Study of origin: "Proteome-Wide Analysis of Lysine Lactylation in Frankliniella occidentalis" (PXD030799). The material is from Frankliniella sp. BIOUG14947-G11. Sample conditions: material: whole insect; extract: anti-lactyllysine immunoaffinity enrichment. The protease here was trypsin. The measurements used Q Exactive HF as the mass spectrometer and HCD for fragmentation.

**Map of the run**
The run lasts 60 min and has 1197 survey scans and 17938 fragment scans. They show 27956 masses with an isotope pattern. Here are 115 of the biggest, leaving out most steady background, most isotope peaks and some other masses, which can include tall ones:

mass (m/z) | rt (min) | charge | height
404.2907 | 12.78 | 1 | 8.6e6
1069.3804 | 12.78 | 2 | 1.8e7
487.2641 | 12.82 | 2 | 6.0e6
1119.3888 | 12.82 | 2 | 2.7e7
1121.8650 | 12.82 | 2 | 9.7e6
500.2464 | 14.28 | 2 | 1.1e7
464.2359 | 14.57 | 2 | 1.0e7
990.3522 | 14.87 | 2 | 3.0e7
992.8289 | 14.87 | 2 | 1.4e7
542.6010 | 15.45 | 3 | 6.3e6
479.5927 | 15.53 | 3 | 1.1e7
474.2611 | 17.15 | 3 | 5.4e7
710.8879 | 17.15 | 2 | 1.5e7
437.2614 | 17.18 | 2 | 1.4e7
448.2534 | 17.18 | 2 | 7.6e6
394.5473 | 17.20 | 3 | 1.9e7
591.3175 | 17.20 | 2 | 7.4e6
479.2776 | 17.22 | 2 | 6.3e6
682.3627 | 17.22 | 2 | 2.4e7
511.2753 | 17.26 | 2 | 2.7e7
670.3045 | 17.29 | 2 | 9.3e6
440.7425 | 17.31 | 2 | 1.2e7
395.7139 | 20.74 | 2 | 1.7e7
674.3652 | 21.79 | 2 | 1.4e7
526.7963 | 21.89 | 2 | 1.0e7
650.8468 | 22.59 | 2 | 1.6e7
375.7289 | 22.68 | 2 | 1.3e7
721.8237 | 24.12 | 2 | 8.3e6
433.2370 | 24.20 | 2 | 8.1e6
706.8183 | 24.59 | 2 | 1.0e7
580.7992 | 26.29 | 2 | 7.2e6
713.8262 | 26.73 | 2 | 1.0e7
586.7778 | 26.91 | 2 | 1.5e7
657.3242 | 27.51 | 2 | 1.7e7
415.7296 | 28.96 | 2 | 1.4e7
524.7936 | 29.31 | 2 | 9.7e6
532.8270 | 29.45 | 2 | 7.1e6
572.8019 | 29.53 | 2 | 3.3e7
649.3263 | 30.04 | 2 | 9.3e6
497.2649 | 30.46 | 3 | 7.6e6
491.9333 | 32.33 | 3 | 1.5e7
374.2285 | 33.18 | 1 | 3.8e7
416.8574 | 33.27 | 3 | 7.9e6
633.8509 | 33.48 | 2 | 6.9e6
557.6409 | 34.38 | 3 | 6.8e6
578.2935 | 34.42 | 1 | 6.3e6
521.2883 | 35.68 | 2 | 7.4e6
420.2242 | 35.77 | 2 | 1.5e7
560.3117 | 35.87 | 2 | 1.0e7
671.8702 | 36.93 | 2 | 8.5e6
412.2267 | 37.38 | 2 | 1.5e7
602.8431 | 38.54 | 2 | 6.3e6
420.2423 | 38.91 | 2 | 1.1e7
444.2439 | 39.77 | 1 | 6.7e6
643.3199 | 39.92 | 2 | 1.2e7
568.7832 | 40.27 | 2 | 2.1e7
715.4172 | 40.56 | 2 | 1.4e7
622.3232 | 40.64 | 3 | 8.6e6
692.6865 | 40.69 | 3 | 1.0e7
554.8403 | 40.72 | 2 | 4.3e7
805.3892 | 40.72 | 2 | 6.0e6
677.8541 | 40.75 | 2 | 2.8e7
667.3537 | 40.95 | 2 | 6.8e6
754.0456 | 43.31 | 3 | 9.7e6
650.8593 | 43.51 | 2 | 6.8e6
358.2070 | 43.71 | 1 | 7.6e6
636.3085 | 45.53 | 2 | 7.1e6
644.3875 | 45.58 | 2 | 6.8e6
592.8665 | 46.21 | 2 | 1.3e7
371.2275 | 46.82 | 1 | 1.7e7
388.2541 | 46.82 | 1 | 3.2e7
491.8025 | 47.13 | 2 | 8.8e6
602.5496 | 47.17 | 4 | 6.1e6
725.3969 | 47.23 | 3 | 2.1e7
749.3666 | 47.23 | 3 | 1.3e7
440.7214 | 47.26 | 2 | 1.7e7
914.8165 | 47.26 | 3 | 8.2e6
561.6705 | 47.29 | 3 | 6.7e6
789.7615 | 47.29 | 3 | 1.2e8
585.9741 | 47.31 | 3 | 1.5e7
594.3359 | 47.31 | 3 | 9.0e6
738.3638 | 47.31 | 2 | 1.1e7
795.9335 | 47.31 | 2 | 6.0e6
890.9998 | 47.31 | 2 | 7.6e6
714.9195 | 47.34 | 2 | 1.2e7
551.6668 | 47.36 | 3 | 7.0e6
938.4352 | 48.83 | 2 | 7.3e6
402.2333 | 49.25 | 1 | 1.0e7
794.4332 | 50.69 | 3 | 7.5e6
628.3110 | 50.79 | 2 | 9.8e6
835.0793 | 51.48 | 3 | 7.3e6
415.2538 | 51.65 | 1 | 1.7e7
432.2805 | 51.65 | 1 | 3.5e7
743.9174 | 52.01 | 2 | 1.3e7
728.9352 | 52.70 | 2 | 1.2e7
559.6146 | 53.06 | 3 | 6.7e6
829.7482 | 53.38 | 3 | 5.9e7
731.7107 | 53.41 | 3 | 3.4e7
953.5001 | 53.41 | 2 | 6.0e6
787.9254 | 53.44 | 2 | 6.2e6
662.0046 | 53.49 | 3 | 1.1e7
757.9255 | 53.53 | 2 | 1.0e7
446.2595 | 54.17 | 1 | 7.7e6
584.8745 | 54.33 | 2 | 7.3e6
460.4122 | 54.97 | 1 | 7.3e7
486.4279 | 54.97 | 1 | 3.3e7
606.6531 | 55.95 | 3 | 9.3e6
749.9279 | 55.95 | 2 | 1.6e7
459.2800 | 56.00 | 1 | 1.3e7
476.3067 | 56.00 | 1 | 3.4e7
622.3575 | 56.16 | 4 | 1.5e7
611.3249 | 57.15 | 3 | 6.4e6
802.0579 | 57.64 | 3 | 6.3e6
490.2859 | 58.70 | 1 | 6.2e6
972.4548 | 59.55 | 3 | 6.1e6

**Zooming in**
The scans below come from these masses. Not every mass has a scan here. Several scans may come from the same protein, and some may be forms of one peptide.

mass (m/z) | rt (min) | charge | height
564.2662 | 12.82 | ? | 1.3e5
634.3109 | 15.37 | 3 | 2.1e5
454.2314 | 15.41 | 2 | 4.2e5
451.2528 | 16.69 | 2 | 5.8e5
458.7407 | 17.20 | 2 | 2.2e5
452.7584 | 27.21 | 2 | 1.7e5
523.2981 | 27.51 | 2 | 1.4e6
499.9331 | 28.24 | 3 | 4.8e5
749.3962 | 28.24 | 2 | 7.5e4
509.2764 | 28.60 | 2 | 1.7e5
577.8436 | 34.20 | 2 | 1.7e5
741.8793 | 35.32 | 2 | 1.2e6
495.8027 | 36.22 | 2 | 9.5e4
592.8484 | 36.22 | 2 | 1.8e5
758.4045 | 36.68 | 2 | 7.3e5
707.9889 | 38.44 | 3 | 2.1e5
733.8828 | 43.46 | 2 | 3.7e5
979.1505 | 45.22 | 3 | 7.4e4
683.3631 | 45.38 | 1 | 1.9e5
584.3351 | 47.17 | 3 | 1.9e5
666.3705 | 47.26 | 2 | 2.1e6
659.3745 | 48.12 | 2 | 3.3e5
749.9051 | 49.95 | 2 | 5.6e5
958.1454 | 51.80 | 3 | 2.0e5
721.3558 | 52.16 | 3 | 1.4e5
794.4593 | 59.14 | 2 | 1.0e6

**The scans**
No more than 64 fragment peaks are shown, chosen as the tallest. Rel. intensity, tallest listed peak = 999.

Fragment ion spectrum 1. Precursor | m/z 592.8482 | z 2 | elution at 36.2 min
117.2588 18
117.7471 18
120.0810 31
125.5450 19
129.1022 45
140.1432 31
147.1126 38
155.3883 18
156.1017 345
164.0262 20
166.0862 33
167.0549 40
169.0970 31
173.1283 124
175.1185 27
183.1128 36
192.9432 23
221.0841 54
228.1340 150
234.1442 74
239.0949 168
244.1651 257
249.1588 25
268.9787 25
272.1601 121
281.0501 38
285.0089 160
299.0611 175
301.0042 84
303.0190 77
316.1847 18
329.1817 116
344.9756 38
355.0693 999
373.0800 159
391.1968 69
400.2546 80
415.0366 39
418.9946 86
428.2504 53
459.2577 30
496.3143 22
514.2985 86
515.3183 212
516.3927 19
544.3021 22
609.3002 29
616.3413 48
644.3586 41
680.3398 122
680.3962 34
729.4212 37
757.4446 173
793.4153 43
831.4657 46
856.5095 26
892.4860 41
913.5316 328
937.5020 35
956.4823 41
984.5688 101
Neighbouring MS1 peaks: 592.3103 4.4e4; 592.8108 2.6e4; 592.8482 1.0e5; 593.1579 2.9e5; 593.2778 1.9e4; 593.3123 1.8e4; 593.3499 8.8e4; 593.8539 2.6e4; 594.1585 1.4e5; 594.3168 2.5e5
Ion assignments: 913.5316 y9, 244.1651 a2, 515.3183 y5, 757.4446 y7, 228.1340 AGV internal, 173.1283 a1, 272.1601 b2, 329.1817 b3, 984.5688 y10, 400.2546 y4-H2O, 234.1442 y2, 428.2504 b4, 129.1022 y1-H2O, 644.3586 y6, 147.1126 y1, 856.5095 y8, 249.1588 y5-H2O 2+
First choice: K[Lactyl]AGVLEPAISK, 90%
Source protein: T-complex protein 1 subunit alpha (LOC113207153, A0A6J1SLI0, Frankliniella occidentalis)

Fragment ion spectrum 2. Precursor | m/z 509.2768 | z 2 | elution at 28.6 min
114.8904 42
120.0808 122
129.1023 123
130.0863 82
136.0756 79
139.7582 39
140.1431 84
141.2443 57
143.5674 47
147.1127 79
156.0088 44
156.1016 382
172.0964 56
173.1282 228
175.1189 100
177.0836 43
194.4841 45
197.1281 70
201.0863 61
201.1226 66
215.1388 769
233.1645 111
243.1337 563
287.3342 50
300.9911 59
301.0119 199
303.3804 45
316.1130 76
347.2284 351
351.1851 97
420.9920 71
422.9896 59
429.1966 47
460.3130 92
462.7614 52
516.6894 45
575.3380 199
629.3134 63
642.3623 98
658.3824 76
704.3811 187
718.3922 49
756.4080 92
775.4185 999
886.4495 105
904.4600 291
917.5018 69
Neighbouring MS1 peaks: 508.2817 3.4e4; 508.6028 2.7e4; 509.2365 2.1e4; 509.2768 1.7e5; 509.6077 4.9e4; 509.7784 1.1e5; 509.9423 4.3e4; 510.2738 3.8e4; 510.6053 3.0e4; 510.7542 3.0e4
Ion assignments: 775.4185 y6, 215.1388 a2, 243.1337 b2, 347.2284 y2, 904.4600 y7, 575.3380 y4, 704.3811 y5, 129.1023 y1-H2O, 886.4495 y7-H2O, 460.3130 y3, 130.0863 y1-NH3, 147.1127 y1, 316.1130 AED internal, 201.0863 EA internal, 429.1966 AEDI internal
First choice: LEAEDIK[Lactyl]K, 90%
Source protein: Aldo-keto reductase family 1 member A1 isoform X1 (LOC113207179, A0A6J1SFB0, Frankliniella occidentalis)

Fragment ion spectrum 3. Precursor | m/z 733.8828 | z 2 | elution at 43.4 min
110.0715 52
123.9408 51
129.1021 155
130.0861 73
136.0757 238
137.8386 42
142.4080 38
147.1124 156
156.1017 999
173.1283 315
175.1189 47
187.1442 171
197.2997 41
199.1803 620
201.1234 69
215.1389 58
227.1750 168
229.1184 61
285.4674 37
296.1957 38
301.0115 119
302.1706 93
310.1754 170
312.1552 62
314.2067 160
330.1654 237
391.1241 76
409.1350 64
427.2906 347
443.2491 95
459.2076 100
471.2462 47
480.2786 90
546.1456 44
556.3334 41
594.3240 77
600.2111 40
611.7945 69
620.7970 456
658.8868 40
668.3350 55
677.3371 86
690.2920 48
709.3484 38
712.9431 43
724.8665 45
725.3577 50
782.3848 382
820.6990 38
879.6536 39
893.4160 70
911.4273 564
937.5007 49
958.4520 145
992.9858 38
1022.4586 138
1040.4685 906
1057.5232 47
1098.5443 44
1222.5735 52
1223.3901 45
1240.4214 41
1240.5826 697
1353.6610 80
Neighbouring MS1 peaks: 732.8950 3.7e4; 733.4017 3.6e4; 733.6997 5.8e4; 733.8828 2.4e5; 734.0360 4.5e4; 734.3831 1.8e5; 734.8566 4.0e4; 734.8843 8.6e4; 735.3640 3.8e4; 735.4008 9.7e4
Ion assignments: 1040.4685 y9, 1240.5826 y10, 199.1803 a2, 911.4273 y8, 620.7970 y10 2+, 782.3848 y7, 427.2906 b3, 136.0757 imm(Y), 330.1654 K[Lactyl]E internal, 310.1754 y2, 227.1750 b2, 314.2067 LK[Lactyl] internal, 147.1124 y1, 129.1021 y1-H2O, 1022.4586 y9-H2O, 459.2076 K[Lactyl]EE internal, 443.2491 LK[Lactyl]E internal, 302.1706 K[Lactyl]E-CO internal, 480.2786 y4, 677.3371 y11 2+, 1353.6610 y11, 594.3240 y5, 130.0861 y1-NH3, 893.4160 y8-H2O, 611.7945 y10-H2O 2+, 312.1552 K[Lactyl]E-H2O internal, 668.3350 y11-H2O 2+, 1222.5735 y10-H2O, 725.3577 y6, 556.3334 b4
First choice: ILK[Lactyl]EEGMNGLYK, 90%
Source protein: Phosphate carrier protein, mitochondrial (LOC113211872, A0A6J1SZC1, Frankliniella occidentalis)

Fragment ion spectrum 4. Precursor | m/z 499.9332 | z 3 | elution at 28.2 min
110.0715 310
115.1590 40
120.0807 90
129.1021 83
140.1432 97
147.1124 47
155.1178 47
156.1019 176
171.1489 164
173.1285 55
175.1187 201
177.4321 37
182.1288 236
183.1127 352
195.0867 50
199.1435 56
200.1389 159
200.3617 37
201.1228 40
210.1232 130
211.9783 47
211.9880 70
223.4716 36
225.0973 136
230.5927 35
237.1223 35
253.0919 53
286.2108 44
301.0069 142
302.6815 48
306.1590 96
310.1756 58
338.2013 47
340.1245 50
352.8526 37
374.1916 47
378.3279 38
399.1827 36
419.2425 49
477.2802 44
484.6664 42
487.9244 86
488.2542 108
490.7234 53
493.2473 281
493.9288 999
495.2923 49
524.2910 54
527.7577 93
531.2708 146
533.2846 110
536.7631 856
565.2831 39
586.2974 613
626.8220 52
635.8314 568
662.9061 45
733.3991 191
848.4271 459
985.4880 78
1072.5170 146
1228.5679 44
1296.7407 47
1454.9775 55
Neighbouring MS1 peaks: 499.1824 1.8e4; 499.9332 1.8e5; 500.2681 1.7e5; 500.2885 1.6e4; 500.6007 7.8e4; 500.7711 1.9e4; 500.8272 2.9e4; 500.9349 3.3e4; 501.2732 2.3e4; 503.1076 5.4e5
Ion assignments: 493.9288 parent-H2O 3+, 536.7631 y8 2+, 586.2974 y9 2+, 635.8314 y10 2+, 848.4271 y6, 110.0715 imm(H), 493.2473 y7 2+, 175.1187 y1, 733.3991 y5, 171.1489 VV-CO internal, 200.1389 a2, 531.2708 b9-H2O 2+, 1072.5170 y8, 225.0973 SH internal, 210.1232 y3 2+, 533.2846 y4, 306.1590 y2, 527.7577 y8-H2O 2+, 985.4880 y7, 310.1756 b3-NH3, 199.1435 VV internal, 253.0919 HD internal, 626.8220 y10-H2O 2+, 340.1245 SHD internal, 495.2923 b5-H2O, 419.2425 y3, 374.1916 b7-H2O 2+
First choice: QVVVSHDK[Lactyl]NLMR, 90%
Source protein: Lysophospholipase D GDPD1-like (LOC113215327, A0A6J1TIS1, Frankliniella occidentalis)

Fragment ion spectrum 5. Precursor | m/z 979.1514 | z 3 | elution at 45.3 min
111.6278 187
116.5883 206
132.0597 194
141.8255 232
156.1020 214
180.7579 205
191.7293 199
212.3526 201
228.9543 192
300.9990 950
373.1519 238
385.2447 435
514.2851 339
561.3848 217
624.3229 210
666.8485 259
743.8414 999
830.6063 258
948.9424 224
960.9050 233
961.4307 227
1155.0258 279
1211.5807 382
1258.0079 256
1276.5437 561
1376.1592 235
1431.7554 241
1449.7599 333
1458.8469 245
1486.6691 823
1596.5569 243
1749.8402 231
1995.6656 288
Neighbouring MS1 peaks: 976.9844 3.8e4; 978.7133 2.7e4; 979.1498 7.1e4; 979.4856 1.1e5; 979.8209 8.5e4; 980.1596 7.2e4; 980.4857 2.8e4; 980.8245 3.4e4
Ion assignments: 743.8414 y13 2+, 1486.6691 y13, 1276.5437 y11, 385.2447 b3, 1211.5807 y22 2+, 514.2851 b4, 1449.7599 b13, 1155.0258 y21 2+, 666.8485 b12-H2O 2+, 1431.7554 b13-H2O, 1376.1592 y24 2+, 961.4307 y8, 948.9424 y17 2+
First choice: ALK[Lactyl]EIGNQLHSSVPISNNEDENAVER, 40%
Source protein: serine--tRNA ligase (LOC113201808, A0A6J1RRE4, Frankliniella occidentalis), if the peptide is right

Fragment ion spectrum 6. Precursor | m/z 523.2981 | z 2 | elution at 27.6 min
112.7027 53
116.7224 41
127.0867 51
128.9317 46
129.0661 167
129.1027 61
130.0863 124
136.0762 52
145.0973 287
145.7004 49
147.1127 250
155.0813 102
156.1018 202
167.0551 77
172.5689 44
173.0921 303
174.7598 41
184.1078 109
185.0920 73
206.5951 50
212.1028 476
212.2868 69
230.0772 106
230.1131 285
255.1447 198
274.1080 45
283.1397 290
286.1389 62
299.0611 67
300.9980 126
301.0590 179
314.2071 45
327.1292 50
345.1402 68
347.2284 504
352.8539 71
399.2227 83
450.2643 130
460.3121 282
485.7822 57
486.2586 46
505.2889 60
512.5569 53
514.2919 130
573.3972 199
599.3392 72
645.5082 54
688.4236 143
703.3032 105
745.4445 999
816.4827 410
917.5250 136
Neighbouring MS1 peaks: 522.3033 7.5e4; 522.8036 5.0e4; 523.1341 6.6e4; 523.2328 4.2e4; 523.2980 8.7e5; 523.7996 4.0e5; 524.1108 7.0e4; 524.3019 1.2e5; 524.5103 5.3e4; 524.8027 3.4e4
Ion assignments: 745.4445 y6, 347.2284 y2, 212.1028 b3-H2O, 816.4827 y7, 173.0921 AT internal, 283.1397 b4-H2O, 145.0973 AT-CO internal, 230.1131 b3, 460.3121 y3, 147.1127 y1, 573.3972 y4, 129.0661 b2, 688.4236 y5, 917.5250 y8, 450.2643 y8-H2O 2+, 514.2919 parent-H2O 2+, 130.0863 y1-NH3, 155.0813 AT-H2O internal, 399.2227 GDII internal, 345.1402 TAGD internal, 286.1389 GDI internal, 129.1027 y1-H2O, 485.7822 y9-H2O 2+, 314.2071 IK[Lactyl] internal
First choice: GATAGDIIK[Lactyl]K, 90%
Source protein: Phosphate carrier protein, mitochondrial (LOC113211872, A0A6J1SZC1, Frankliniella occidentalis)

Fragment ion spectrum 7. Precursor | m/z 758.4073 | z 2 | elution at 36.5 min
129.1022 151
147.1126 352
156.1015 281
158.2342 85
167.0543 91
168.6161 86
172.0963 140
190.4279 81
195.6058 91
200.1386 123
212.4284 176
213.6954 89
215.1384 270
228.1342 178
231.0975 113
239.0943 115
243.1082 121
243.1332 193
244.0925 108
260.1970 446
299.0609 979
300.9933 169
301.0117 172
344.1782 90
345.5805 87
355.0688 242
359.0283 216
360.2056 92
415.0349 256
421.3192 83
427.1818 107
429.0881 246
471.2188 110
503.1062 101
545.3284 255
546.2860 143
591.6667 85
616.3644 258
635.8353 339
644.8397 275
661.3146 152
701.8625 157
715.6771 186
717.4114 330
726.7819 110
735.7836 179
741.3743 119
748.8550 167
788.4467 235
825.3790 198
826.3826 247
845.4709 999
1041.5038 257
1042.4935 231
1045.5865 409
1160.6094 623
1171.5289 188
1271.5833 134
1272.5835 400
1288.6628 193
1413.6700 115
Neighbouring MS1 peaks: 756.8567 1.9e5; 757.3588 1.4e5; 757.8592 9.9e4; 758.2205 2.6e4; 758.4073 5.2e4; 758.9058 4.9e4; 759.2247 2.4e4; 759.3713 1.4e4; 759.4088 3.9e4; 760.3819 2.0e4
Ion assignments: 845.4709 y9, 1160.6094 y11, 260.1970 y2, 1045.5865 y10, 147.1126 y1, 635.8353 y12-H2O 2+, 717.4114 y7, 644.8397 y12 2+, 616.3644 y6, 545.3284 y5, 788.4467 y8, 1288.6628 y12, 228.1342 b2, 701.8625 y13 2+, 129.1022 y1-H2O, 200.1386 a2, 471.2188 b4, 244.0925 AGD internal
First choice: LNQDK[Lactyl]GATAGDIIK, 90%
Source protein: Phosphate carrier protein, mitochondrial (LOC113211872, A0A6J1SZC1, Frankliniella occidentalis)

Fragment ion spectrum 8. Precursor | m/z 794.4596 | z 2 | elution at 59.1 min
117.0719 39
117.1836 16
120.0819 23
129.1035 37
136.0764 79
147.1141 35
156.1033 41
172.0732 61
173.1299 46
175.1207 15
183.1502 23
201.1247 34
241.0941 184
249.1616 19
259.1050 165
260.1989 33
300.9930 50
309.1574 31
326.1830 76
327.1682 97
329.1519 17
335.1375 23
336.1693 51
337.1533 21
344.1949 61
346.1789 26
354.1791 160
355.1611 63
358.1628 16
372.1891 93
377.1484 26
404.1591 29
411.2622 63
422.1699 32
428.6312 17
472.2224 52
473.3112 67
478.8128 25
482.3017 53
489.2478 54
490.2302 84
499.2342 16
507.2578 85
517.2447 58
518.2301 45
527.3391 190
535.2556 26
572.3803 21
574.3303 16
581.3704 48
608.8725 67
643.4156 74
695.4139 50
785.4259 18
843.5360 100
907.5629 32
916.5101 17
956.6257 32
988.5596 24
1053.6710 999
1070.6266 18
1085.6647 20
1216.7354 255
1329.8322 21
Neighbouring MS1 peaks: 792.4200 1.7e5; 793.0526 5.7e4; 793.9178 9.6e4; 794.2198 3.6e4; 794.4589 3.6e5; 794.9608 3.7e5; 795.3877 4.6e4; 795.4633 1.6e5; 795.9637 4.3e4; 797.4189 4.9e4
Ion assignments: 1053.6710 y9, 1216.7354 y10, 527.3391 y9 2+, 241.0941 b3-H2O, 259.1050 b3, 354.1791 b4-H2O, 843.5360 y7, 372.1891 b4, 507.2578 a5, 136.0764 imm(Y), 643.4156 y6, 608.8725 y10 2+, 473.3112 y4, 355.1611 b4-NH3, 411.2622 PIK[Lactyl] internal, 344.1949 a4, 172.0732 b2, 517.2447 b5-H2O, 482.3017 PIK[Lactyl]A internal, 695.4139 PIK[Lactyl]AVN internal, 581.3704 PIK[Lactyl]AV internal, 173.1299 SL-CO internal, 518.2301 b5-NH3, 129.1035 y1-H2O, 147.1141 y1, 201.1247 SL internal, 260.1989 y2, 956.6257 y8, 535.2556 b5, 478.8128 y8 2+, 572.3803 y5, 1329.8322 y11, 574.3303 YPIK[Lactyl] internal
First choice: GNSLYPIK[Lactyl]AVNVLK, 90%
Source protein: T-complex protein 1 subunit alpha (LOC113207153, A0A6J1SLI0, Frankliniella occidentalis)

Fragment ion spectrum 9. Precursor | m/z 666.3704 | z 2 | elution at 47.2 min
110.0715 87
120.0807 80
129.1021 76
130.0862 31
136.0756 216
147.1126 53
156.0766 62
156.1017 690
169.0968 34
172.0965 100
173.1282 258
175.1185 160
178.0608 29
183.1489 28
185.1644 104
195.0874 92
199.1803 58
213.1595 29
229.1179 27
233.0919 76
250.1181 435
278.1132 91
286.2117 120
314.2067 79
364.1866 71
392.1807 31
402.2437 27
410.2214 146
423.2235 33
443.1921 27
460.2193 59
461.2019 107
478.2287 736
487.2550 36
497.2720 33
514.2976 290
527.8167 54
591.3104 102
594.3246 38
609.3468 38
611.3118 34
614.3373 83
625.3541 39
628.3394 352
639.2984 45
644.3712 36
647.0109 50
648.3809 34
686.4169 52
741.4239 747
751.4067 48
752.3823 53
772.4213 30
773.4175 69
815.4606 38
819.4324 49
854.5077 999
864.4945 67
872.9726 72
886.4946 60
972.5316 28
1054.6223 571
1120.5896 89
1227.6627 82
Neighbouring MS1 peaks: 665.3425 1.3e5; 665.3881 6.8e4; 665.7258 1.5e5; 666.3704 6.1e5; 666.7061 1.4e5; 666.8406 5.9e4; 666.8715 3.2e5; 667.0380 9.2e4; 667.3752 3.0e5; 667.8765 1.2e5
Ion assignments: 854.5077 y7, 741.4239 y6, 478.2287 b3, 1054.6223 y8, 250.1181 a2, 628.3394 y5, 514.2976 y4, 136.0756 imm(Y), 175.1185 y1, 286.2117 K[Lactyl]I-CO internal, 461.2019 b3-NH3, 591.3104 b4, 278.1132 b2, 314.2067 K[Lactyl]I internal, 364.1866 YK[Lactyl] internal, 460.2193 b3-H2O, 527.8167 y8 2+, 609.3468 y9 2+, 611.3118 y5-NH3, 497.2720 y4-NH3
First choice: NYK[Lactyl]IINPIER, 90%
Source protein: Cytochrome c oxidase subunit NDUFA4 (LOC113206739, A0A6J1SCH5, Frankliniella occidentalis)

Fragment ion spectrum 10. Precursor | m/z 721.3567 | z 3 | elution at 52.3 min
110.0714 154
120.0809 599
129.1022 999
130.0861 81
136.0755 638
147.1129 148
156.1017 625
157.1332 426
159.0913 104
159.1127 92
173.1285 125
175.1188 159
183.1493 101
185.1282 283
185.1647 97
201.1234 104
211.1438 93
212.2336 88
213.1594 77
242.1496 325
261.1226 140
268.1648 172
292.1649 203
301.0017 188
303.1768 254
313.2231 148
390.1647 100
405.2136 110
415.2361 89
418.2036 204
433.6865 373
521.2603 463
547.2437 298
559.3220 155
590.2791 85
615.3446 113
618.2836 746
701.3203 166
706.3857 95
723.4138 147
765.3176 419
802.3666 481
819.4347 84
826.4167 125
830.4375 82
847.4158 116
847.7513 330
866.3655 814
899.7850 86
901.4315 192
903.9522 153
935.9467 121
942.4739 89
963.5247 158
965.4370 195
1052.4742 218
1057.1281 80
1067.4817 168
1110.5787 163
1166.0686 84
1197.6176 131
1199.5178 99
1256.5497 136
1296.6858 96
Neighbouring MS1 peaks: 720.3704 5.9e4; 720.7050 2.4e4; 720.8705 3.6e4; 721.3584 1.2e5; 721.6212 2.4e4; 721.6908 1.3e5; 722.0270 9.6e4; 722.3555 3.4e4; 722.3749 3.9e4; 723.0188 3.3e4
Ion assignments: 866.3655 y8, 618.2836 y6, 136.0755 imm(Y), 120.0809 imm(F), 802.3666 y14 2+, 765.3176 y7, 433.6865 y8 2+, 547.2437 y5, 303.1768 y3, 1052.4742 y10, 418.2036 y4, 292.1649 b2, 965.4370 y9, 901.4315 y9-CH4SO, 268.1648 PGI internal, 701.3203 y7-CH4SO, 1110.5787 b9, 175.1188 y1, 963.5247 b8, 559.3220 b5, 903.9522 y17-CH4SO 2+, 261.1226 YP internal, 1256.5497 y12, 1197.6176 b10, 173.1285 VT-CO internal, 935.9467 y17 2+, 615.3446 PGIFK[Lactyl] internal, 405.2136 FK[Lactyl]G internal, 201.1234 VT internal, 1199.5178 y11, 1296.6858 b11, 706.3857 b6, 415.2361 PGIF internal
First choice: KYPGIFK[Lactyl]GFSVTM[Oxidation]AEDGAR, 90%
Source protein: Phosphate carrier protein, mitochondrial (LOC113211872, A0A6J1SZC1, Frankliniella occidentalis)

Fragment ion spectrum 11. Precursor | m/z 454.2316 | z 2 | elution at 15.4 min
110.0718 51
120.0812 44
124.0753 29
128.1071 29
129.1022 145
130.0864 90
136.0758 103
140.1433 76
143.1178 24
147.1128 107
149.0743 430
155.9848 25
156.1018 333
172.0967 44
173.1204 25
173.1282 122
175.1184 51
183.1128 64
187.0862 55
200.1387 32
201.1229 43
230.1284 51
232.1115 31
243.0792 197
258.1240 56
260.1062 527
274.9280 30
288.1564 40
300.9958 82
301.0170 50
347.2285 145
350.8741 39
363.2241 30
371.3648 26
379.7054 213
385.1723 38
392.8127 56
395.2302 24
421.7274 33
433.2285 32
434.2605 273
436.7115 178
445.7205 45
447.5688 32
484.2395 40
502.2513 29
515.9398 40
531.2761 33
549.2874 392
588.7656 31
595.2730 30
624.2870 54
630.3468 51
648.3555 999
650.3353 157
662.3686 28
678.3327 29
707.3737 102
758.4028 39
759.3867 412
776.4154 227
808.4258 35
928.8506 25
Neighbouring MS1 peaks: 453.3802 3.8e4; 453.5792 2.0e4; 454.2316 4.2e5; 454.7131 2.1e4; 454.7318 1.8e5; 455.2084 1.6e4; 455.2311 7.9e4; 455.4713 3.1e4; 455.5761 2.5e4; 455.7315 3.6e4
Ion assignments: 648.3555 y5, 260.1062 b2, 759.3867 y6-NH3, 549.2874 y4, 434.2605 y3, 776.4154 y6, 379.7054 y6-H2O 2+, 243.0792 b2-NH3, 129.1022 y1-H2O, 347.2285 y2, 147.1128 y1, 130.0864 y1-NH3, 630.3468 y5-H2O, 445.7205 parent-NH3 2+, 288.1564 SK[Lactyl] internal, 758.4028 y6-H2O, 531.2761 y4-H2O, 232.1115 a2, 502.2513 VDSK[Lactyl] internal
First choice: MQVDSK[Lactyl]K, 90%
Source protein: Phosphate carrier protein, mitochondrial (LOC113211872, A0A6J1SZC1, Frankliniella occidentalis)

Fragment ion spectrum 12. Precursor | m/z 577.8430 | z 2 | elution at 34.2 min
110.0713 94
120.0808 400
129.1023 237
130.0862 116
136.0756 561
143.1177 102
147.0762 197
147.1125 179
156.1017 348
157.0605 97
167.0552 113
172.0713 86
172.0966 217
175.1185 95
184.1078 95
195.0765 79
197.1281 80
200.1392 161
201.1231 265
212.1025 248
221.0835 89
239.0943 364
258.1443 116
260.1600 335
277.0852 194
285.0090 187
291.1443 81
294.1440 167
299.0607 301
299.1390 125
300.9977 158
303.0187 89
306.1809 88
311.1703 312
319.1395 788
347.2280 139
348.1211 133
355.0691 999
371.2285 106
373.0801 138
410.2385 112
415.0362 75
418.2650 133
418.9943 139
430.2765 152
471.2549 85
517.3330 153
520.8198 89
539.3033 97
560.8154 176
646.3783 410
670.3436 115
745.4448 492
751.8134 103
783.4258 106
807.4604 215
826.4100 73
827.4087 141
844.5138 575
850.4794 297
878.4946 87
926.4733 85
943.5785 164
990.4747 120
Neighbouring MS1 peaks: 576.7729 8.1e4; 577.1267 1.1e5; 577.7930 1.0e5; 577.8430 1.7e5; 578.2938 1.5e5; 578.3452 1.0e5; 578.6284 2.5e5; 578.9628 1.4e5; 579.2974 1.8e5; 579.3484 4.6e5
Ion assignments: 844.5138 y7, 745.4448 y6, 646.3783 y5, 311.1703 b3, 212.1025 b2, 129.1023 y1-H2O, 147.1125 y1, 294.1440 b3-NH3, 943.5785 y8, 517.3330 y4, 347.2280 y2, 418.2650 y3, 130.0862 y1-NH3, 410.2385 b4, 371.2285 VAK[Lactyl] internal, 184.1078 a2, 520.8198 y9 2+, 195.0765 b2-NH3
First choice: NPVVVEVAK[Lactyl]K, 90%
Source protein: Aldo-keto reductase family 1 member A1 isoform X1 (LOC113207179, A0A6J1SFB0, Frankliniella occidentalis)

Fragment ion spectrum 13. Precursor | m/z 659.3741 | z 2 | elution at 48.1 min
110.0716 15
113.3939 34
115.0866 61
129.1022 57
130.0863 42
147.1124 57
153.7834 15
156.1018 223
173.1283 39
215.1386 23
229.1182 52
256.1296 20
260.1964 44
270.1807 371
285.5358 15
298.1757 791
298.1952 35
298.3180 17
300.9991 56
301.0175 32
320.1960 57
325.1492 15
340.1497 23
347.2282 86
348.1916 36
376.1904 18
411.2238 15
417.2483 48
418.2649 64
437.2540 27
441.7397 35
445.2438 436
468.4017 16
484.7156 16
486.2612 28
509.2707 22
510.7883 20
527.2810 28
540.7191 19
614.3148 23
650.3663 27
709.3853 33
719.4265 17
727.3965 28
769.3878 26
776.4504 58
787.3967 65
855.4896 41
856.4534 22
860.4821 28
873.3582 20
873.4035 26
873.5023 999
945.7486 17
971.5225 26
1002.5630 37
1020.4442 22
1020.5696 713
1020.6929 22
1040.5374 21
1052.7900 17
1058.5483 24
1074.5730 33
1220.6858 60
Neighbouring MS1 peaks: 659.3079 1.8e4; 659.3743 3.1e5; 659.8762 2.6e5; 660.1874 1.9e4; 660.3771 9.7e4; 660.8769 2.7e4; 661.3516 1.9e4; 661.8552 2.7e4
Ion assignments: 873.5023 y9, 298.1757 b2, 1020.5696 y10, 445.2438 b3, 270.1807 a2, 347.2282 y3, 787.3967 b7, 418.2649 y4, 1220.6858 y11, 776.4504 y8, 147.1124 y1, 129.1022 y1-H2O, 320.1960 K[Lactyl]F-CO internal, 417.2483 a3, 260.1964 y2, 130.0863 y1-NH3, 855.4896 y9-H2O, 1002.5630 y10-H2O, 348.1916 K[Lactyl]F internal, 441.7397 b8-H2O 2+, 486.2612 b9 2+, 527.2810 PGTSIA internal, 437.2540 y9 2+, 650.3663 parent-H2O 2+, 971.5225 b9, 769.3878 b7-H2O, 1058.5483 b10, 1040.5374 b10-H2O, 510.7883 y10 2+, 256.1296 PGT internal, 719.4265 y7
First choice: PK[Lactyl]FPGTSIASLK, 90%
Source protein: Cytochrome c oxidase subunit NDUFA4 (LOC113206739, A0A6J1SCH5, Frankliniella occidentalis)

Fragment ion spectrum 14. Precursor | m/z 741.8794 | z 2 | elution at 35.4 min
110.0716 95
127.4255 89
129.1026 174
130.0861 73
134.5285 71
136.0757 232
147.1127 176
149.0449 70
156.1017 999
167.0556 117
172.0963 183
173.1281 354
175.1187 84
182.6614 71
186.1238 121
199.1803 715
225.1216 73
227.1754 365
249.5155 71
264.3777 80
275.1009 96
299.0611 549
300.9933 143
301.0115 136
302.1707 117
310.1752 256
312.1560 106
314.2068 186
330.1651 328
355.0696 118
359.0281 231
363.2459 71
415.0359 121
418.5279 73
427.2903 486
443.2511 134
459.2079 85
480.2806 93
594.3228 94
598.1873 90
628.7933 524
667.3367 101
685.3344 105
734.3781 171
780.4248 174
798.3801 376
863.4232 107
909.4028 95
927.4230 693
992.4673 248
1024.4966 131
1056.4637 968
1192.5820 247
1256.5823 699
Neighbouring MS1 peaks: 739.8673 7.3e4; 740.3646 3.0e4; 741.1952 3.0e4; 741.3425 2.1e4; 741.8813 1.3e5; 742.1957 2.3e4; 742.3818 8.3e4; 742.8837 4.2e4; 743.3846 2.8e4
Relative to scan 3, the neutral mass is about 15.99 Da heavier. Shared peaks include scan 3's b2, b3, y1, y2, y4 and y5. Moved by the same mass, divided by the ion's charge: that scan's y7 to 798.3801, y8 to 927.4230, y9 to 1056.4637, y10 to 1256.5823, y10 2+ to 628.7933.
Ion assignments: 1056.4637 y9, 199.1803 a2, 1256.5823 y10, 927.4230 y8, 628.7933 y10 2+, 427.2903 b3, 798.3801 y7, 227.1754 b2, 330.1651 K[Lactyl]E internal, 310.1752 y2, 992.4673 y9-CH4SO, 1192.5820 y10-CH4SO, 136.0757 imm(Y), 314.2068 LK[Lactyl] internal, 147.1127 y1, 129.1026 y1-H2O, 734.3781 y7-CH4SO, 443.2511 LK[Lactyl]E internal, 302.1707 K[Lactyl]E-CO internal, 863.4232 y8-CH4SO, 312.1560 K[Lactyl]E-H2O internal, 685.3344 y11 2+, 909.4028 y8-H2O, 594.3228 y5, 480.2806 y4, 459.2079 K[Lactyl]EE internal, 130.0861 y1-NH3
First choice: ILK[Lactyl]EEGM[Oxidation]NGLYK, 90%
Source protein: Phosphate carrier protein, mitochondrial (LOC113211872, A0A6J1SZC1, Frankliniella occidentalis)

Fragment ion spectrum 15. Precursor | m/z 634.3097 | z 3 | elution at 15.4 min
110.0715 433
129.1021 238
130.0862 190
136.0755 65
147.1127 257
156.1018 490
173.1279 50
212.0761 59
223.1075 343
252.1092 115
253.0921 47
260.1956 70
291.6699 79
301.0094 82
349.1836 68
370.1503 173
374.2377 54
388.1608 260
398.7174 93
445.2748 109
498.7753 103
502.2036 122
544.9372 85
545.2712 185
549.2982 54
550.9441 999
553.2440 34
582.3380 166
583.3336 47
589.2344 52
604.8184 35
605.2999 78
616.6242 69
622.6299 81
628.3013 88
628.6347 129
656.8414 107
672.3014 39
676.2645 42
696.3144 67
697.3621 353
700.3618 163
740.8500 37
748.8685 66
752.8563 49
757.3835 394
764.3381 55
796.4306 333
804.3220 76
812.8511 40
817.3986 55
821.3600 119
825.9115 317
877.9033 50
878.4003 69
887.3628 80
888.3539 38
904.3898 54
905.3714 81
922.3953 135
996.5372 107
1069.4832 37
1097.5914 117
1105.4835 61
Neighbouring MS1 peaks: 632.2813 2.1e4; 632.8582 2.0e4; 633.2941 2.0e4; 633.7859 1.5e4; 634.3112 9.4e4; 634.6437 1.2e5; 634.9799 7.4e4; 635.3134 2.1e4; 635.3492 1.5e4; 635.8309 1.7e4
Ion assignments: 550.9441 y14 3+, 110.0715 imm(H), 757.3835 y13 2+, 697.3621 y6, 223.1075 a2, 796.4306 y7, 825.9115 y14 2+, 388.1608 b3, 147.1127 y1, 129.1021 y1-H2O, 130.0862 y1-NH3, 370.1503 b3-H2O, 582.3380 y5, 700.3618 y12 2+, 628.6347 parent-NH3 3+, 502.2036 b4, 821.3600 b14 2+, 1097.5914 y9, 252.1092 HN internal, 445.2748 y4, 996.5372 y8, 656.8414 y11 2+, 498.7753 y8 2+, 398.7174 y7 2+, 628.3013 parent-H2O 3+, 905.3714 b8, 887.3628 b8-H2O, 291.6699 y5 2+, 605.2999 y15 3+, 804.3220 b7, 260.1956 y2, 878.4003 b15 2+ iso1, 349.1836 y6 2+, 748.8685 y13-NH3 2+, 136.0755 imm(Y), 1105.4835 b9, 764.3381 b13 2+, 817.3986 y14-NH3 2+, 549.2982 y9 2+, 374.2377 y3, 589.2344 b5, 877.9033 b15 2+, 253.0921 DH internal, 676.2645 b6, 812.8511 b14-NH3 2+, 888.3539 b8-NH3, 604.8184 y10-NH3 2+, 553.2440 b9 2+
First choice: SYHNSSQTK[Lactyl]VDHANLK, 90%
Source protein: T-complex protein 1 subunit alpha (LOC113207153, A0A6J1SLI0, Frankliniella occidentalis)

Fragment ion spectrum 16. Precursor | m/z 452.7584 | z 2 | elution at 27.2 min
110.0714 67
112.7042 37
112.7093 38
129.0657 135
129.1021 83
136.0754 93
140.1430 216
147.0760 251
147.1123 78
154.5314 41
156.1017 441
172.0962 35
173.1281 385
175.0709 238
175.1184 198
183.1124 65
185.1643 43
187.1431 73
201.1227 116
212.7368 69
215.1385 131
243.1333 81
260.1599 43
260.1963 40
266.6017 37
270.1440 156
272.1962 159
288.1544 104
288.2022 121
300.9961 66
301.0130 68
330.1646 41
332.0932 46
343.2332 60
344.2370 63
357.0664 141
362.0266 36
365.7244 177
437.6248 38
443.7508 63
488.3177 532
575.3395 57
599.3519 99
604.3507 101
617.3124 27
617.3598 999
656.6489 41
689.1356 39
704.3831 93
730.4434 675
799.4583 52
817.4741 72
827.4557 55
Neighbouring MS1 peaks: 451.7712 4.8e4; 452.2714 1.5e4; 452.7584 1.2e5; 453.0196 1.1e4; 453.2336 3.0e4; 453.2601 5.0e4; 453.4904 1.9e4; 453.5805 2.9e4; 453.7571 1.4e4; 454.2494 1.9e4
Ion assignments: 617.3598 y4, 730.4434 y5, 488.3177 y3, 173.1281 SL-CO internal, 147.0760 a2, 175.0709 b2, 175.1184 y1, 365.7244 y5 2+, 270.1440 b3-H2O, 215.1385 LE-CO internal, 288.2022 y2, 201.1227 SL internal, 288.1544 b3, 599.3519 y4-H2O, 243.1333 LE internal, 817.4741 y6, 183.1124 SL-H2O internal, 443.7508 parent-H2O 2+, 799.4583 y6-H2O, 260.1599 a3, 330.1646 EK[Lactyl] internal, 617.3124 b5
First choice: SSLEK[Lactyl]LR, 90%
Source protein: Aldo-keto reductase family 1 member A1 isoform X1 (LOC113207179, A0A6J1SFB0, Frankliniella occidentalis)

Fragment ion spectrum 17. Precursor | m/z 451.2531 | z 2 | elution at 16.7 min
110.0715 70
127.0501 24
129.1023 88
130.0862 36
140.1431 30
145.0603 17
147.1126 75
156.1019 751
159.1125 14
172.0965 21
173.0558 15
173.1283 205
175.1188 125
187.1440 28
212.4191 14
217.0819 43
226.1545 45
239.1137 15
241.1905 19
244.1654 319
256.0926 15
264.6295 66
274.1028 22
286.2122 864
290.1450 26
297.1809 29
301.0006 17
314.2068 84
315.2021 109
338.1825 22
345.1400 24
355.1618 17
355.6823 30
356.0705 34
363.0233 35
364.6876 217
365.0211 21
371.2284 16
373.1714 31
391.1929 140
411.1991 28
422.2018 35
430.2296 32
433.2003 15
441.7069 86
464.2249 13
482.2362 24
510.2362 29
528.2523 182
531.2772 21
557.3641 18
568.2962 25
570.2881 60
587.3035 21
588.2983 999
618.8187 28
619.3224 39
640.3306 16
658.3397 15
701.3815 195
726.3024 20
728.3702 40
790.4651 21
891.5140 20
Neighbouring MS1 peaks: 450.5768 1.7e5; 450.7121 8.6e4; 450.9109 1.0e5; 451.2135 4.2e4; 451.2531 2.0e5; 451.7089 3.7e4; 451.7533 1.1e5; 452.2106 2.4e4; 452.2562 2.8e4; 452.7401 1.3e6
Ion assignments: 588.2983 y6, 286.2122 a2, 244.1654 y2, 173.1283 a1, 701.3815 y7, 315.2021 y3, 129.1023 y1-H2O, 314.2068 b2, 147.1126 y1, 226.1545 y2-H2O, 217.0819 TD internal, 130.0862 y1-NH3, 430.2296 y4, 297.1809 b2-NH3, 345.1400 GTDA internal, 274.1028 GTD internal, 531.2772 y5, 587.3035 b5, 640.3306 b6-H2O, 371.2284 b3, 256.0926 GTD-H2O internal, 658.3397 b6
First choice: K[Lactyl]IGTDAPK, 90%
Source protein: Cytochrome c oxidase subunit NDUFA4 (LOC113206739, A0A6J1SCH5, Frankliniella occidentalis)

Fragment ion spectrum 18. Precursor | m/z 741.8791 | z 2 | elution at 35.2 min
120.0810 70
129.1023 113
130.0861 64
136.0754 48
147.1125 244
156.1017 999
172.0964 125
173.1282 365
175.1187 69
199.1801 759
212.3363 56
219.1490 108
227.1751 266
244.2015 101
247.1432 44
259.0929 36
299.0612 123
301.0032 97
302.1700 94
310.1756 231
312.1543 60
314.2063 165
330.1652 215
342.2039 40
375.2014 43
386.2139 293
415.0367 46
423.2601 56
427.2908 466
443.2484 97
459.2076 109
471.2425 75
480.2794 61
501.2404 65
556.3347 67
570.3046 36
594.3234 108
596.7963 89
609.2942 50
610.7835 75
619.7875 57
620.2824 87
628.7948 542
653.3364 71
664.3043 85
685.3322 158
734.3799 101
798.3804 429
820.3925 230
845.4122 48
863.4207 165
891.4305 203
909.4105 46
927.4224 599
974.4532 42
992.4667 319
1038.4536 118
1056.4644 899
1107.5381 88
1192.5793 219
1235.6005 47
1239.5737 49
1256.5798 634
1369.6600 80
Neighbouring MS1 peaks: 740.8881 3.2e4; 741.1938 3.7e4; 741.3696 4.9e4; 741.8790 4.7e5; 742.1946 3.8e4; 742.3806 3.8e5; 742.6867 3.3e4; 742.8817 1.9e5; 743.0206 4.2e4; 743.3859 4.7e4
Same precursor as scan 14 and at about the same time. Shared peaks include that scan's y4, y5, y7, y8, y9, y10, y10 2+ and y11 2+.
Ion assignments: 1056.4644 y9, 199.1801 a2, 1256.5798 y10, 927.4224 y8, 628.7948 y10 2+, 427.2908 b3, 798.3804 y7, 992.4667 y9-CH4SO, 227.1751 b2, 147.1125 y1, 310.1756 y2, 1192.5793 y10-CH4SO, 330.1652 K[Lactyl]E internal, 314.2063 LK[Lactyl] internal, 863.4207 y8-CH4SO, 685.3322 y11 2+, 1038.4536 y9-H2O, 129.1023 y1-H2O, 459.2076 K[Lactyl]EE internal, 594.3234 y5, 734.3799 y7-CH4SO, 443.2484 LK[Lactyl]E internal, 302.1700 K[Lactyl]E-CO internal, 596.7963 y10-CH4SO 2+, 620.2824 y10-NH3 2+, 1369.6600 y11, 653.3364 y11-CH4SO 2+, 556.3347 b4, 130.0861 y1-NH3, 480.2794 y4, 312.1543 K[Lactyl]E-H2O internal, 619.7875 y10-H2O 2+, 423.2601 y3, 136.0754 imm(Y), 909.4105 y8-H2O, 259.0929 EE internal
First choice: ILK[Lactyl]EEGM[Oxidation]NGLYK, 90%
Source protein: Phosphate carrier protein, mitochondrial (LOC113211872, A0A6J1SZC1, Frankliniella occidentalis)

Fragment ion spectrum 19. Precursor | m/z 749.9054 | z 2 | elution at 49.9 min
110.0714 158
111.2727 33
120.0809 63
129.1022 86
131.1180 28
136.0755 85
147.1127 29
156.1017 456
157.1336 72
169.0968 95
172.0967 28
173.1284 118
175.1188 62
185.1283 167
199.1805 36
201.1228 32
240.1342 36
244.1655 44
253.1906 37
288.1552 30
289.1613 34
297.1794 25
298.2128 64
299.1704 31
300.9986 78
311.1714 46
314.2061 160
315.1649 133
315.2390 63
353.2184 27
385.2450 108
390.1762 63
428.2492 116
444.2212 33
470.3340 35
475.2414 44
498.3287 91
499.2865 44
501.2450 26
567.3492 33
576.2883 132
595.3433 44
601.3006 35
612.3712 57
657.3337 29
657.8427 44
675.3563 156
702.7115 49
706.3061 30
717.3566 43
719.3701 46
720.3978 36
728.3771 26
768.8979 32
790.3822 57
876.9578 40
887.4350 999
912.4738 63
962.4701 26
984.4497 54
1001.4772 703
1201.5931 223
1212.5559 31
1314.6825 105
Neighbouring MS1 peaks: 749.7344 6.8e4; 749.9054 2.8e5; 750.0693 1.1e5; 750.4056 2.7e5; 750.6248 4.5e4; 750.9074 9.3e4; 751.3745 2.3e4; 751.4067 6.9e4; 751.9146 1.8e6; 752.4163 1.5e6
Ion assignments: 887.4350 y7, 1001.4772 y8, 1201.5931 y9, 185.1283 b2, 314.2061 LK[Lactyl] internal, 675.3563 y5, 315.1649 K[Lactyl]N internal, 576.2883 y4, 173.1284 VT-CO internal, 428.2492 LK[Lactyl]N internal, 385.2450 ALK[Lactyl] internal, 1314.6825 y10, 498.3287 b4, 157.1336 a2, 298.2128 b3, 175.1188 y1, 790.3822 y6, 612.3712 b5, 984.4497 y8-NH3, 657.8427 y10 2+, 499.2865 ALK[Lactyl]N internal, 475.2414 y3, 595.3433 b5-NH3, 601.3006 y9 2+, 470.3340 a4, 289.1613 y2, 444.2212 y7 2+, 201.1228 VT internal, 501.2450 y8 2+
First choice: LALK[Lactyl]NPDVTWNR, 90%
Source protein: Cytochrome c oxidase subunit NDUFA4 (LOC113206739, A0A6J1SCH5, Frankliniella occidentalis)

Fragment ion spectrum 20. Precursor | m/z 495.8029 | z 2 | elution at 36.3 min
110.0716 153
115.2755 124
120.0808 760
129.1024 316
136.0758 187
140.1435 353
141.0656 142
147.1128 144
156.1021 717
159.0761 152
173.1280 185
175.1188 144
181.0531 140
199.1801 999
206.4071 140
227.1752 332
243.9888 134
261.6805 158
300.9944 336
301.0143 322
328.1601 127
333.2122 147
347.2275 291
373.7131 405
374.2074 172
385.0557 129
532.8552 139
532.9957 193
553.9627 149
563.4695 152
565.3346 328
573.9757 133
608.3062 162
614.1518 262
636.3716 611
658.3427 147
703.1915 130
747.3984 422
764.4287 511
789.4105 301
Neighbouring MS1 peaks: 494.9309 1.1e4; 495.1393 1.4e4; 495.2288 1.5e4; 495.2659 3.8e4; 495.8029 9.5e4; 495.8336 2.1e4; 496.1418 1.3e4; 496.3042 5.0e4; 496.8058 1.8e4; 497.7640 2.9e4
Ion assignments: 199.1801 a2, 120.0808 imm(F), 636.3716 y5, 764.4287 y6, 747.3984 y6-NH3, 227.1752 b2, 565.3346 y4, 129.1024 y1-H2O, 347.2275 y2, 374.2074 y6-NH3 2+, 147.1128 y1
First choice: LLQAAFK[Lactyl]K, 90%
Source protein: Microtubule-associated protein RP/EB family member 1 isoform X1 (LOC113207075, A0A6J1SEV8, Frankliniella occidentalis)

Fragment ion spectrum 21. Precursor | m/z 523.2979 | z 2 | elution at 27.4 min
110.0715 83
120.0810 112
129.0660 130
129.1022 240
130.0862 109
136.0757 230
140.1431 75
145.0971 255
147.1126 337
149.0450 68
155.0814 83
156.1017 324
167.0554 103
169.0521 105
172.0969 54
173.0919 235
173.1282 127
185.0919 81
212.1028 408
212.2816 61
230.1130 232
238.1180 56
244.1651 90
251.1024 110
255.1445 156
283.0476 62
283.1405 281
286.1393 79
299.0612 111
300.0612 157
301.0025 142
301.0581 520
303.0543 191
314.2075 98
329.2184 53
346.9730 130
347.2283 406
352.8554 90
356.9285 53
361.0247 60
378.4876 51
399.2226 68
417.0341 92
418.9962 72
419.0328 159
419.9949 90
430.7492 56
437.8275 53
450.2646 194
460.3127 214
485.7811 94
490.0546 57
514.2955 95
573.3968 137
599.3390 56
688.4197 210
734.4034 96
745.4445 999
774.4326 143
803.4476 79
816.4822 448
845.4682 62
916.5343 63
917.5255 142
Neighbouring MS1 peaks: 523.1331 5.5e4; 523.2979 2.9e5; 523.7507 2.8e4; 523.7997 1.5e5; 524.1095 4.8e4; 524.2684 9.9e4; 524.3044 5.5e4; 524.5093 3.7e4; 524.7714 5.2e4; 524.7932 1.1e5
Same precursor as scan 6 and at about the same time. Recurring here: that scan's y1, y2, y3, y4, y5, y6, y7 and y8.
Ion assignments: 745.4445 y6, 816.4822 y7, 212.1028 b3-H2O, 347.2283 y2, 147.1126 y1, 283.1405 b4-H2O, 145.0971 AT-CO internal, 129.1022 y1-H2O, 173.0919 AT internal, 230.1130 b3, 460.3127 y3, 688.4197 y5, 450.2646 y8-H2O 2+, 917.5255 y8, 573.3968 y4, 129.0660 b2, 130.0862 y1-NH3, 314.2075 IK[Lactyl] internal, 514.2955 parent-H2O 2+, 485.7811 y9-H2O 2+, 155.0814 AT-H2O internal, 286.1393 GDI internal, 399.2226 GDII internal, 329.2184 y2-H2O
First choice: GATAGDIIK[Lactyl]K, 90%
Source protein: Phosphate carrier protein, mitochondrial (LOC113211872, A0A6J1SZC1, Frankliniella occidentalis)

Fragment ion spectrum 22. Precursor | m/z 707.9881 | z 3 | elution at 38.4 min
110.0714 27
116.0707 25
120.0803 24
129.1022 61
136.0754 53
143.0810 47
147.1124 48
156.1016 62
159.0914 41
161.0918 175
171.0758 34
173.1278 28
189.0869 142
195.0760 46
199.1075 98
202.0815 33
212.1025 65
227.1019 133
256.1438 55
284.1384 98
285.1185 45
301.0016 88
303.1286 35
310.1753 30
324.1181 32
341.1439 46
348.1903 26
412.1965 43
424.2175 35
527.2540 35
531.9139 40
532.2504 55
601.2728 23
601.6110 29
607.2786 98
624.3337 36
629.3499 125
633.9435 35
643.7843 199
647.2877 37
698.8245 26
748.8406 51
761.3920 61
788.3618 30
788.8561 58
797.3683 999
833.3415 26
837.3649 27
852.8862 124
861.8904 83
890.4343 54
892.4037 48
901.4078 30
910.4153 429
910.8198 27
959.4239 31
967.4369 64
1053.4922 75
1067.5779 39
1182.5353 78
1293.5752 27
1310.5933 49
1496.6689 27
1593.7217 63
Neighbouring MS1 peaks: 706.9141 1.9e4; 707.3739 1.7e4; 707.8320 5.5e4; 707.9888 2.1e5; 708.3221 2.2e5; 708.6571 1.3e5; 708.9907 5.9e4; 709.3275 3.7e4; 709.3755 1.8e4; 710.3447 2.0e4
Ion assignments: 797.3683 y11 2+, 910.4153 y13 2+, 161.0918 a2, 189.0869 b2, 227.1019 PE internal, 852.8862 y12-H2O 2+, 199.1075 PE-CO internal, 284.1384 PW internal, 607.2786 y13 3+, 861.8904 y12 2+, 1182.5353 y8, 1053.4922 y7, 212.1025 NP internal, 967.4369 y14 2+, 1593.7217 y11, 761.3920 y5, 129.1022 y1-H2O, 788.8561 y11-NH3 2+, 256.1438 PW-CO internal, 890.4343 y6, 136.0754 imm(Y), 748.8406 y10 2+, 1310.5933 y9, 147.1124 y1, 341.1439 NPE internal, 285.1185 b3-H2O, 412.1965 PWQ internal, 159.0914 imm(W), 647.2877 y9-NH3 2+, 624.3337 y4, 303.1286 b3, 527.2540 y7 2+, 424.2175 y3, 171.0758 b2-H2O, 202.0815 SN internal, 788.3618 y11-H2O 2+, 901.4078 y13-H2O 2+, 310.1753 y2, 1496.6689 y10, 110.0714 imm(H), 1293.5752 y9-NH3, 833.3415 PWQEYE internal
First choice: TSNPEPWQEYEHK[Lactyl]NYK, 90%
Source protein: Cytochrome c oxidase subunit NDUFA4 (LOC113206739, A0A6J1SCH5, Frankliniella occidentalis)

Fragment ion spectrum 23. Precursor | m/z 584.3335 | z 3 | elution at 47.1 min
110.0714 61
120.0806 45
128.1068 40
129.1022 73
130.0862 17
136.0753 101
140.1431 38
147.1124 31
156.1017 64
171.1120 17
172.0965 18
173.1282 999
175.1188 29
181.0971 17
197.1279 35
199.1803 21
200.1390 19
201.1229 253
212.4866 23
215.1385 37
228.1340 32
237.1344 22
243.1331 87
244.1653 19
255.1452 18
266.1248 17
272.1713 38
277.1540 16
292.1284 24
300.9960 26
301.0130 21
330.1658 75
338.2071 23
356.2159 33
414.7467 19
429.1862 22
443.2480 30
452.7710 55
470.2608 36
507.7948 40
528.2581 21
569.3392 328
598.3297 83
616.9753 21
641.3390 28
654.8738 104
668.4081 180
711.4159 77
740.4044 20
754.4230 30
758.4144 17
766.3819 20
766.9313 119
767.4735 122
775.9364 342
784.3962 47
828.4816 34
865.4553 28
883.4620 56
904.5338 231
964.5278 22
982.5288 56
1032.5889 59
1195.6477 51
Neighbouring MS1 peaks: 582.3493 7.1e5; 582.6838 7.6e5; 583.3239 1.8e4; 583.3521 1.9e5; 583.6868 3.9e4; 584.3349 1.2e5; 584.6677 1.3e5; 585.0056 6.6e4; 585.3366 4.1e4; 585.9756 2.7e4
Ion assignments: 173.1282 a2, 775.9364 y12 2+, 569.3392 y4, 201.1229 b2, 904.5338 y7, 668.4081 y5, 767.4735 y6, 766.9313 y12-H2O 2+, 654.8738 y10 2+, 136.0753 imm(Y), 243.1331 EL internal, 598.3297 y9 2+, 711.4159 y11 2+, 330.1658 b3, 110.0714 imm(H), 1032.5889 y8, 452.7710 y7 2+, 1195.6477 y9, 272.1713 y2, 215.1385 EL-CO internal, 197.1279 VP internal, 356.2159 ELL internal, 228.1340 y3-NH3 2+, 443.2480 b4, 175.1188 y1, 292.1284 YQ internal, 338.2071 ELL-H2O internal, 429.1862 YQH internal, 237.1344 HV internal, 528.2581 YQHV internal, 255.1452 y2-NH3, 266.1248 QH internal, 277.1540 LY internal
First choice: TVELLYQHVVPK[Lactyl]PR, 80%
Source protein: Phosphate carrier protein, mitochondrial (LOC113211872, A0A6J1SZC1, Frankliniella occidentalis), if the peptide is right

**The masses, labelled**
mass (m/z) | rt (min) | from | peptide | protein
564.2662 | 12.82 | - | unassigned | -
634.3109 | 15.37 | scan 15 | SYHNSSQTK[Lactyl]VDHANLK | T-complex protein 1 subunit alpha (A0A6J1SLI0)
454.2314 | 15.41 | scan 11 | MQVDSK[Lactyl]K | Phosphate carrier protein, mitochondrial (A0A6J1SZC1)
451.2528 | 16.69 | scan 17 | K[Lactyl]IGTDAPK | Cytochrome c oxidase subunit NDUFA4 (A0A6J1SCH5)
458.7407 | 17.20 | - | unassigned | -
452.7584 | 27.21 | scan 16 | SSLEK[Lactyl]LR | Aldo-keto reductase family 1 member A1 isoform X1 (A0A6J1SFB0)
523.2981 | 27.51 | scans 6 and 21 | GATAGDIIK[Lactyl]K | Phosphate carrier protein, mitochondrial (A0A6J1SZC1)
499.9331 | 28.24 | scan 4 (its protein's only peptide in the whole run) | QVVVSHDK[Lactyl]NLMR | Lysophospholipase D GDPD1-like (A0A6J1TIS1) (rests on one peptide)
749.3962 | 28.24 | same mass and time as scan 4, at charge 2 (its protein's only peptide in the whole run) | QVVVSHDK[Lactyl]NLMR | Lysophospholipase D GDPD1-like (A0A6J1TIS1) (rests on one peptide)
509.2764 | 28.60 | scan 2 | LEAEDIK[Lactyl]K | Aldo-keto reductase family 1 member A1 isoform X1 (A0A6J1SFB0)
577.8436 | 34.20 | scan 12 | NPVVVEVAK[Lactyl]K | Aldo-keto reductase family 1 member A1 isoform X1 (A0A6J1SFB0)
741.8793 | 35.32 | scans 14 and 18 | ILK[Lactyl]EEGM[Oxidation]NGLYK | Phosphate carrier protein, mitochondrial (A0A6J1SZC1)
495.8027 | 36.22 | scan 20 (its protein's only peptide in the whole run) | LLQAAFK[Lactyl]K | Microtubule-associated protein RP/EB family member 1 isoform X1 (A0A6J1SEV8) (rests on one peptide)
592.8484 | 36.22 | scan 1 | K[Lactyl]AGVLEPAISK | T-complex protein 1 subunit alpha (A0A6J1SLI0)
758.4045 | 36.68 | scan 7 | LNQDK[Lactyl]GATAGDIIK | Phosphate carrier protein, mitochondrial (A0A6J1SZC1)
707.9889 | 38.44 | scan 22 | TSNPEPWQEYEHK[Lactyl]NYK | Cytochrome c oxidase subunit NDUFA4 (A0A6J1SCH5)
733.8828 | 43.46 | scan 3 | ILK[Lactyl]EEGMNGLYK | Phosphate carrier protein, mitochondrial (A0A6J1SZC1)
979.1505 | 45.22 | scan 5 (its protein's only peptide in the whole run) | ALK[Lactyl]EIGNQLHSSVPISNNEDENAVER (only a guess) | serine--tRNA ligase (A0A6J1RRE4), if the peptide is right (rests on one peptide)
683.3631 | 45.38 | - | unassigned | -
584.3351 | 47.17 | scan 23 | TVELLYQHVVPK[Lactyl]PR (uncertain) | Phosphate carrier protein, mitochondrial (A0A6J1SZC1), if the peptide is right
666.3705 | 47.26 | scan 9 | NYK[Lactyl]IINPIER | Cytochrome c oxidase subunit NDUFA4 (A0A6J1SCH5)
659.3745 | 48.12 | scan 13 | PK[Lactyl]FPGTSIASLK | Cytochrome c oxidase subunit NDUFA4 (A0A6J1SCH5)
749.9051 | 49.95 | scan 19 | LALK[Lactyl]NPDVTWNR | Cytochrome c oxidase subunit NDUFA4 (A0A6J1SCH5)
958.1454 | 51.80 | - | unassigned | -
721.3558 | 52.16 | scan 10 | KYPGIFK[Lactyl]GFSVTM[Oxidation]AEDGAR | Phosphate carrier protein, mitochondrial (A0A6J1SZC1)
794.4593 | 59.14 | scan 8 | GNSLYPIK[Lactyl]AVNVLK | T-complex protein 1 subunit alpha (A0A6J1SLI0)

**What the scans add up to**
- Scans 1, 8 and 15: 3 peptides of T-complex protein 1 subunit alpha (LOC113207153, A0A6J1SLI0, Frankliniella occidentalis). These scans cover residues 189-202, 472-487 and 503-513 of its 555 residues.
- Scans 2, 12 and 16: 3 peptides of Aldo-keto reductase family 1 member A1 isoform X1 (LOC113207179, A0A6J1SFB0, Frankliniella occidentalis). These scans cover residues 98-104, 240-249 and 290-297 of its 331 residues.
- Scans 3, 6, 7, 10, 11, 14, 18 and 21: 5 peptides of Phosphate carrier protein, mitochondrial (LOC113211872, A0A6J1SZC1, Frankliniella occidentalis). These scans cover residues 87-111, 201-212 and 285-299 of its 358 residues. Scan 23 may belong here too.
- Scans 9, 13, 17, 19 and 22: 5 peptides of Cytochrome c oxidase subunit NDUFA4 (LOC113206739, A0A6J1SCH5, Frankliniella occidentalis). These scans cover residues 2-13 and 39-81 of its 82 residues.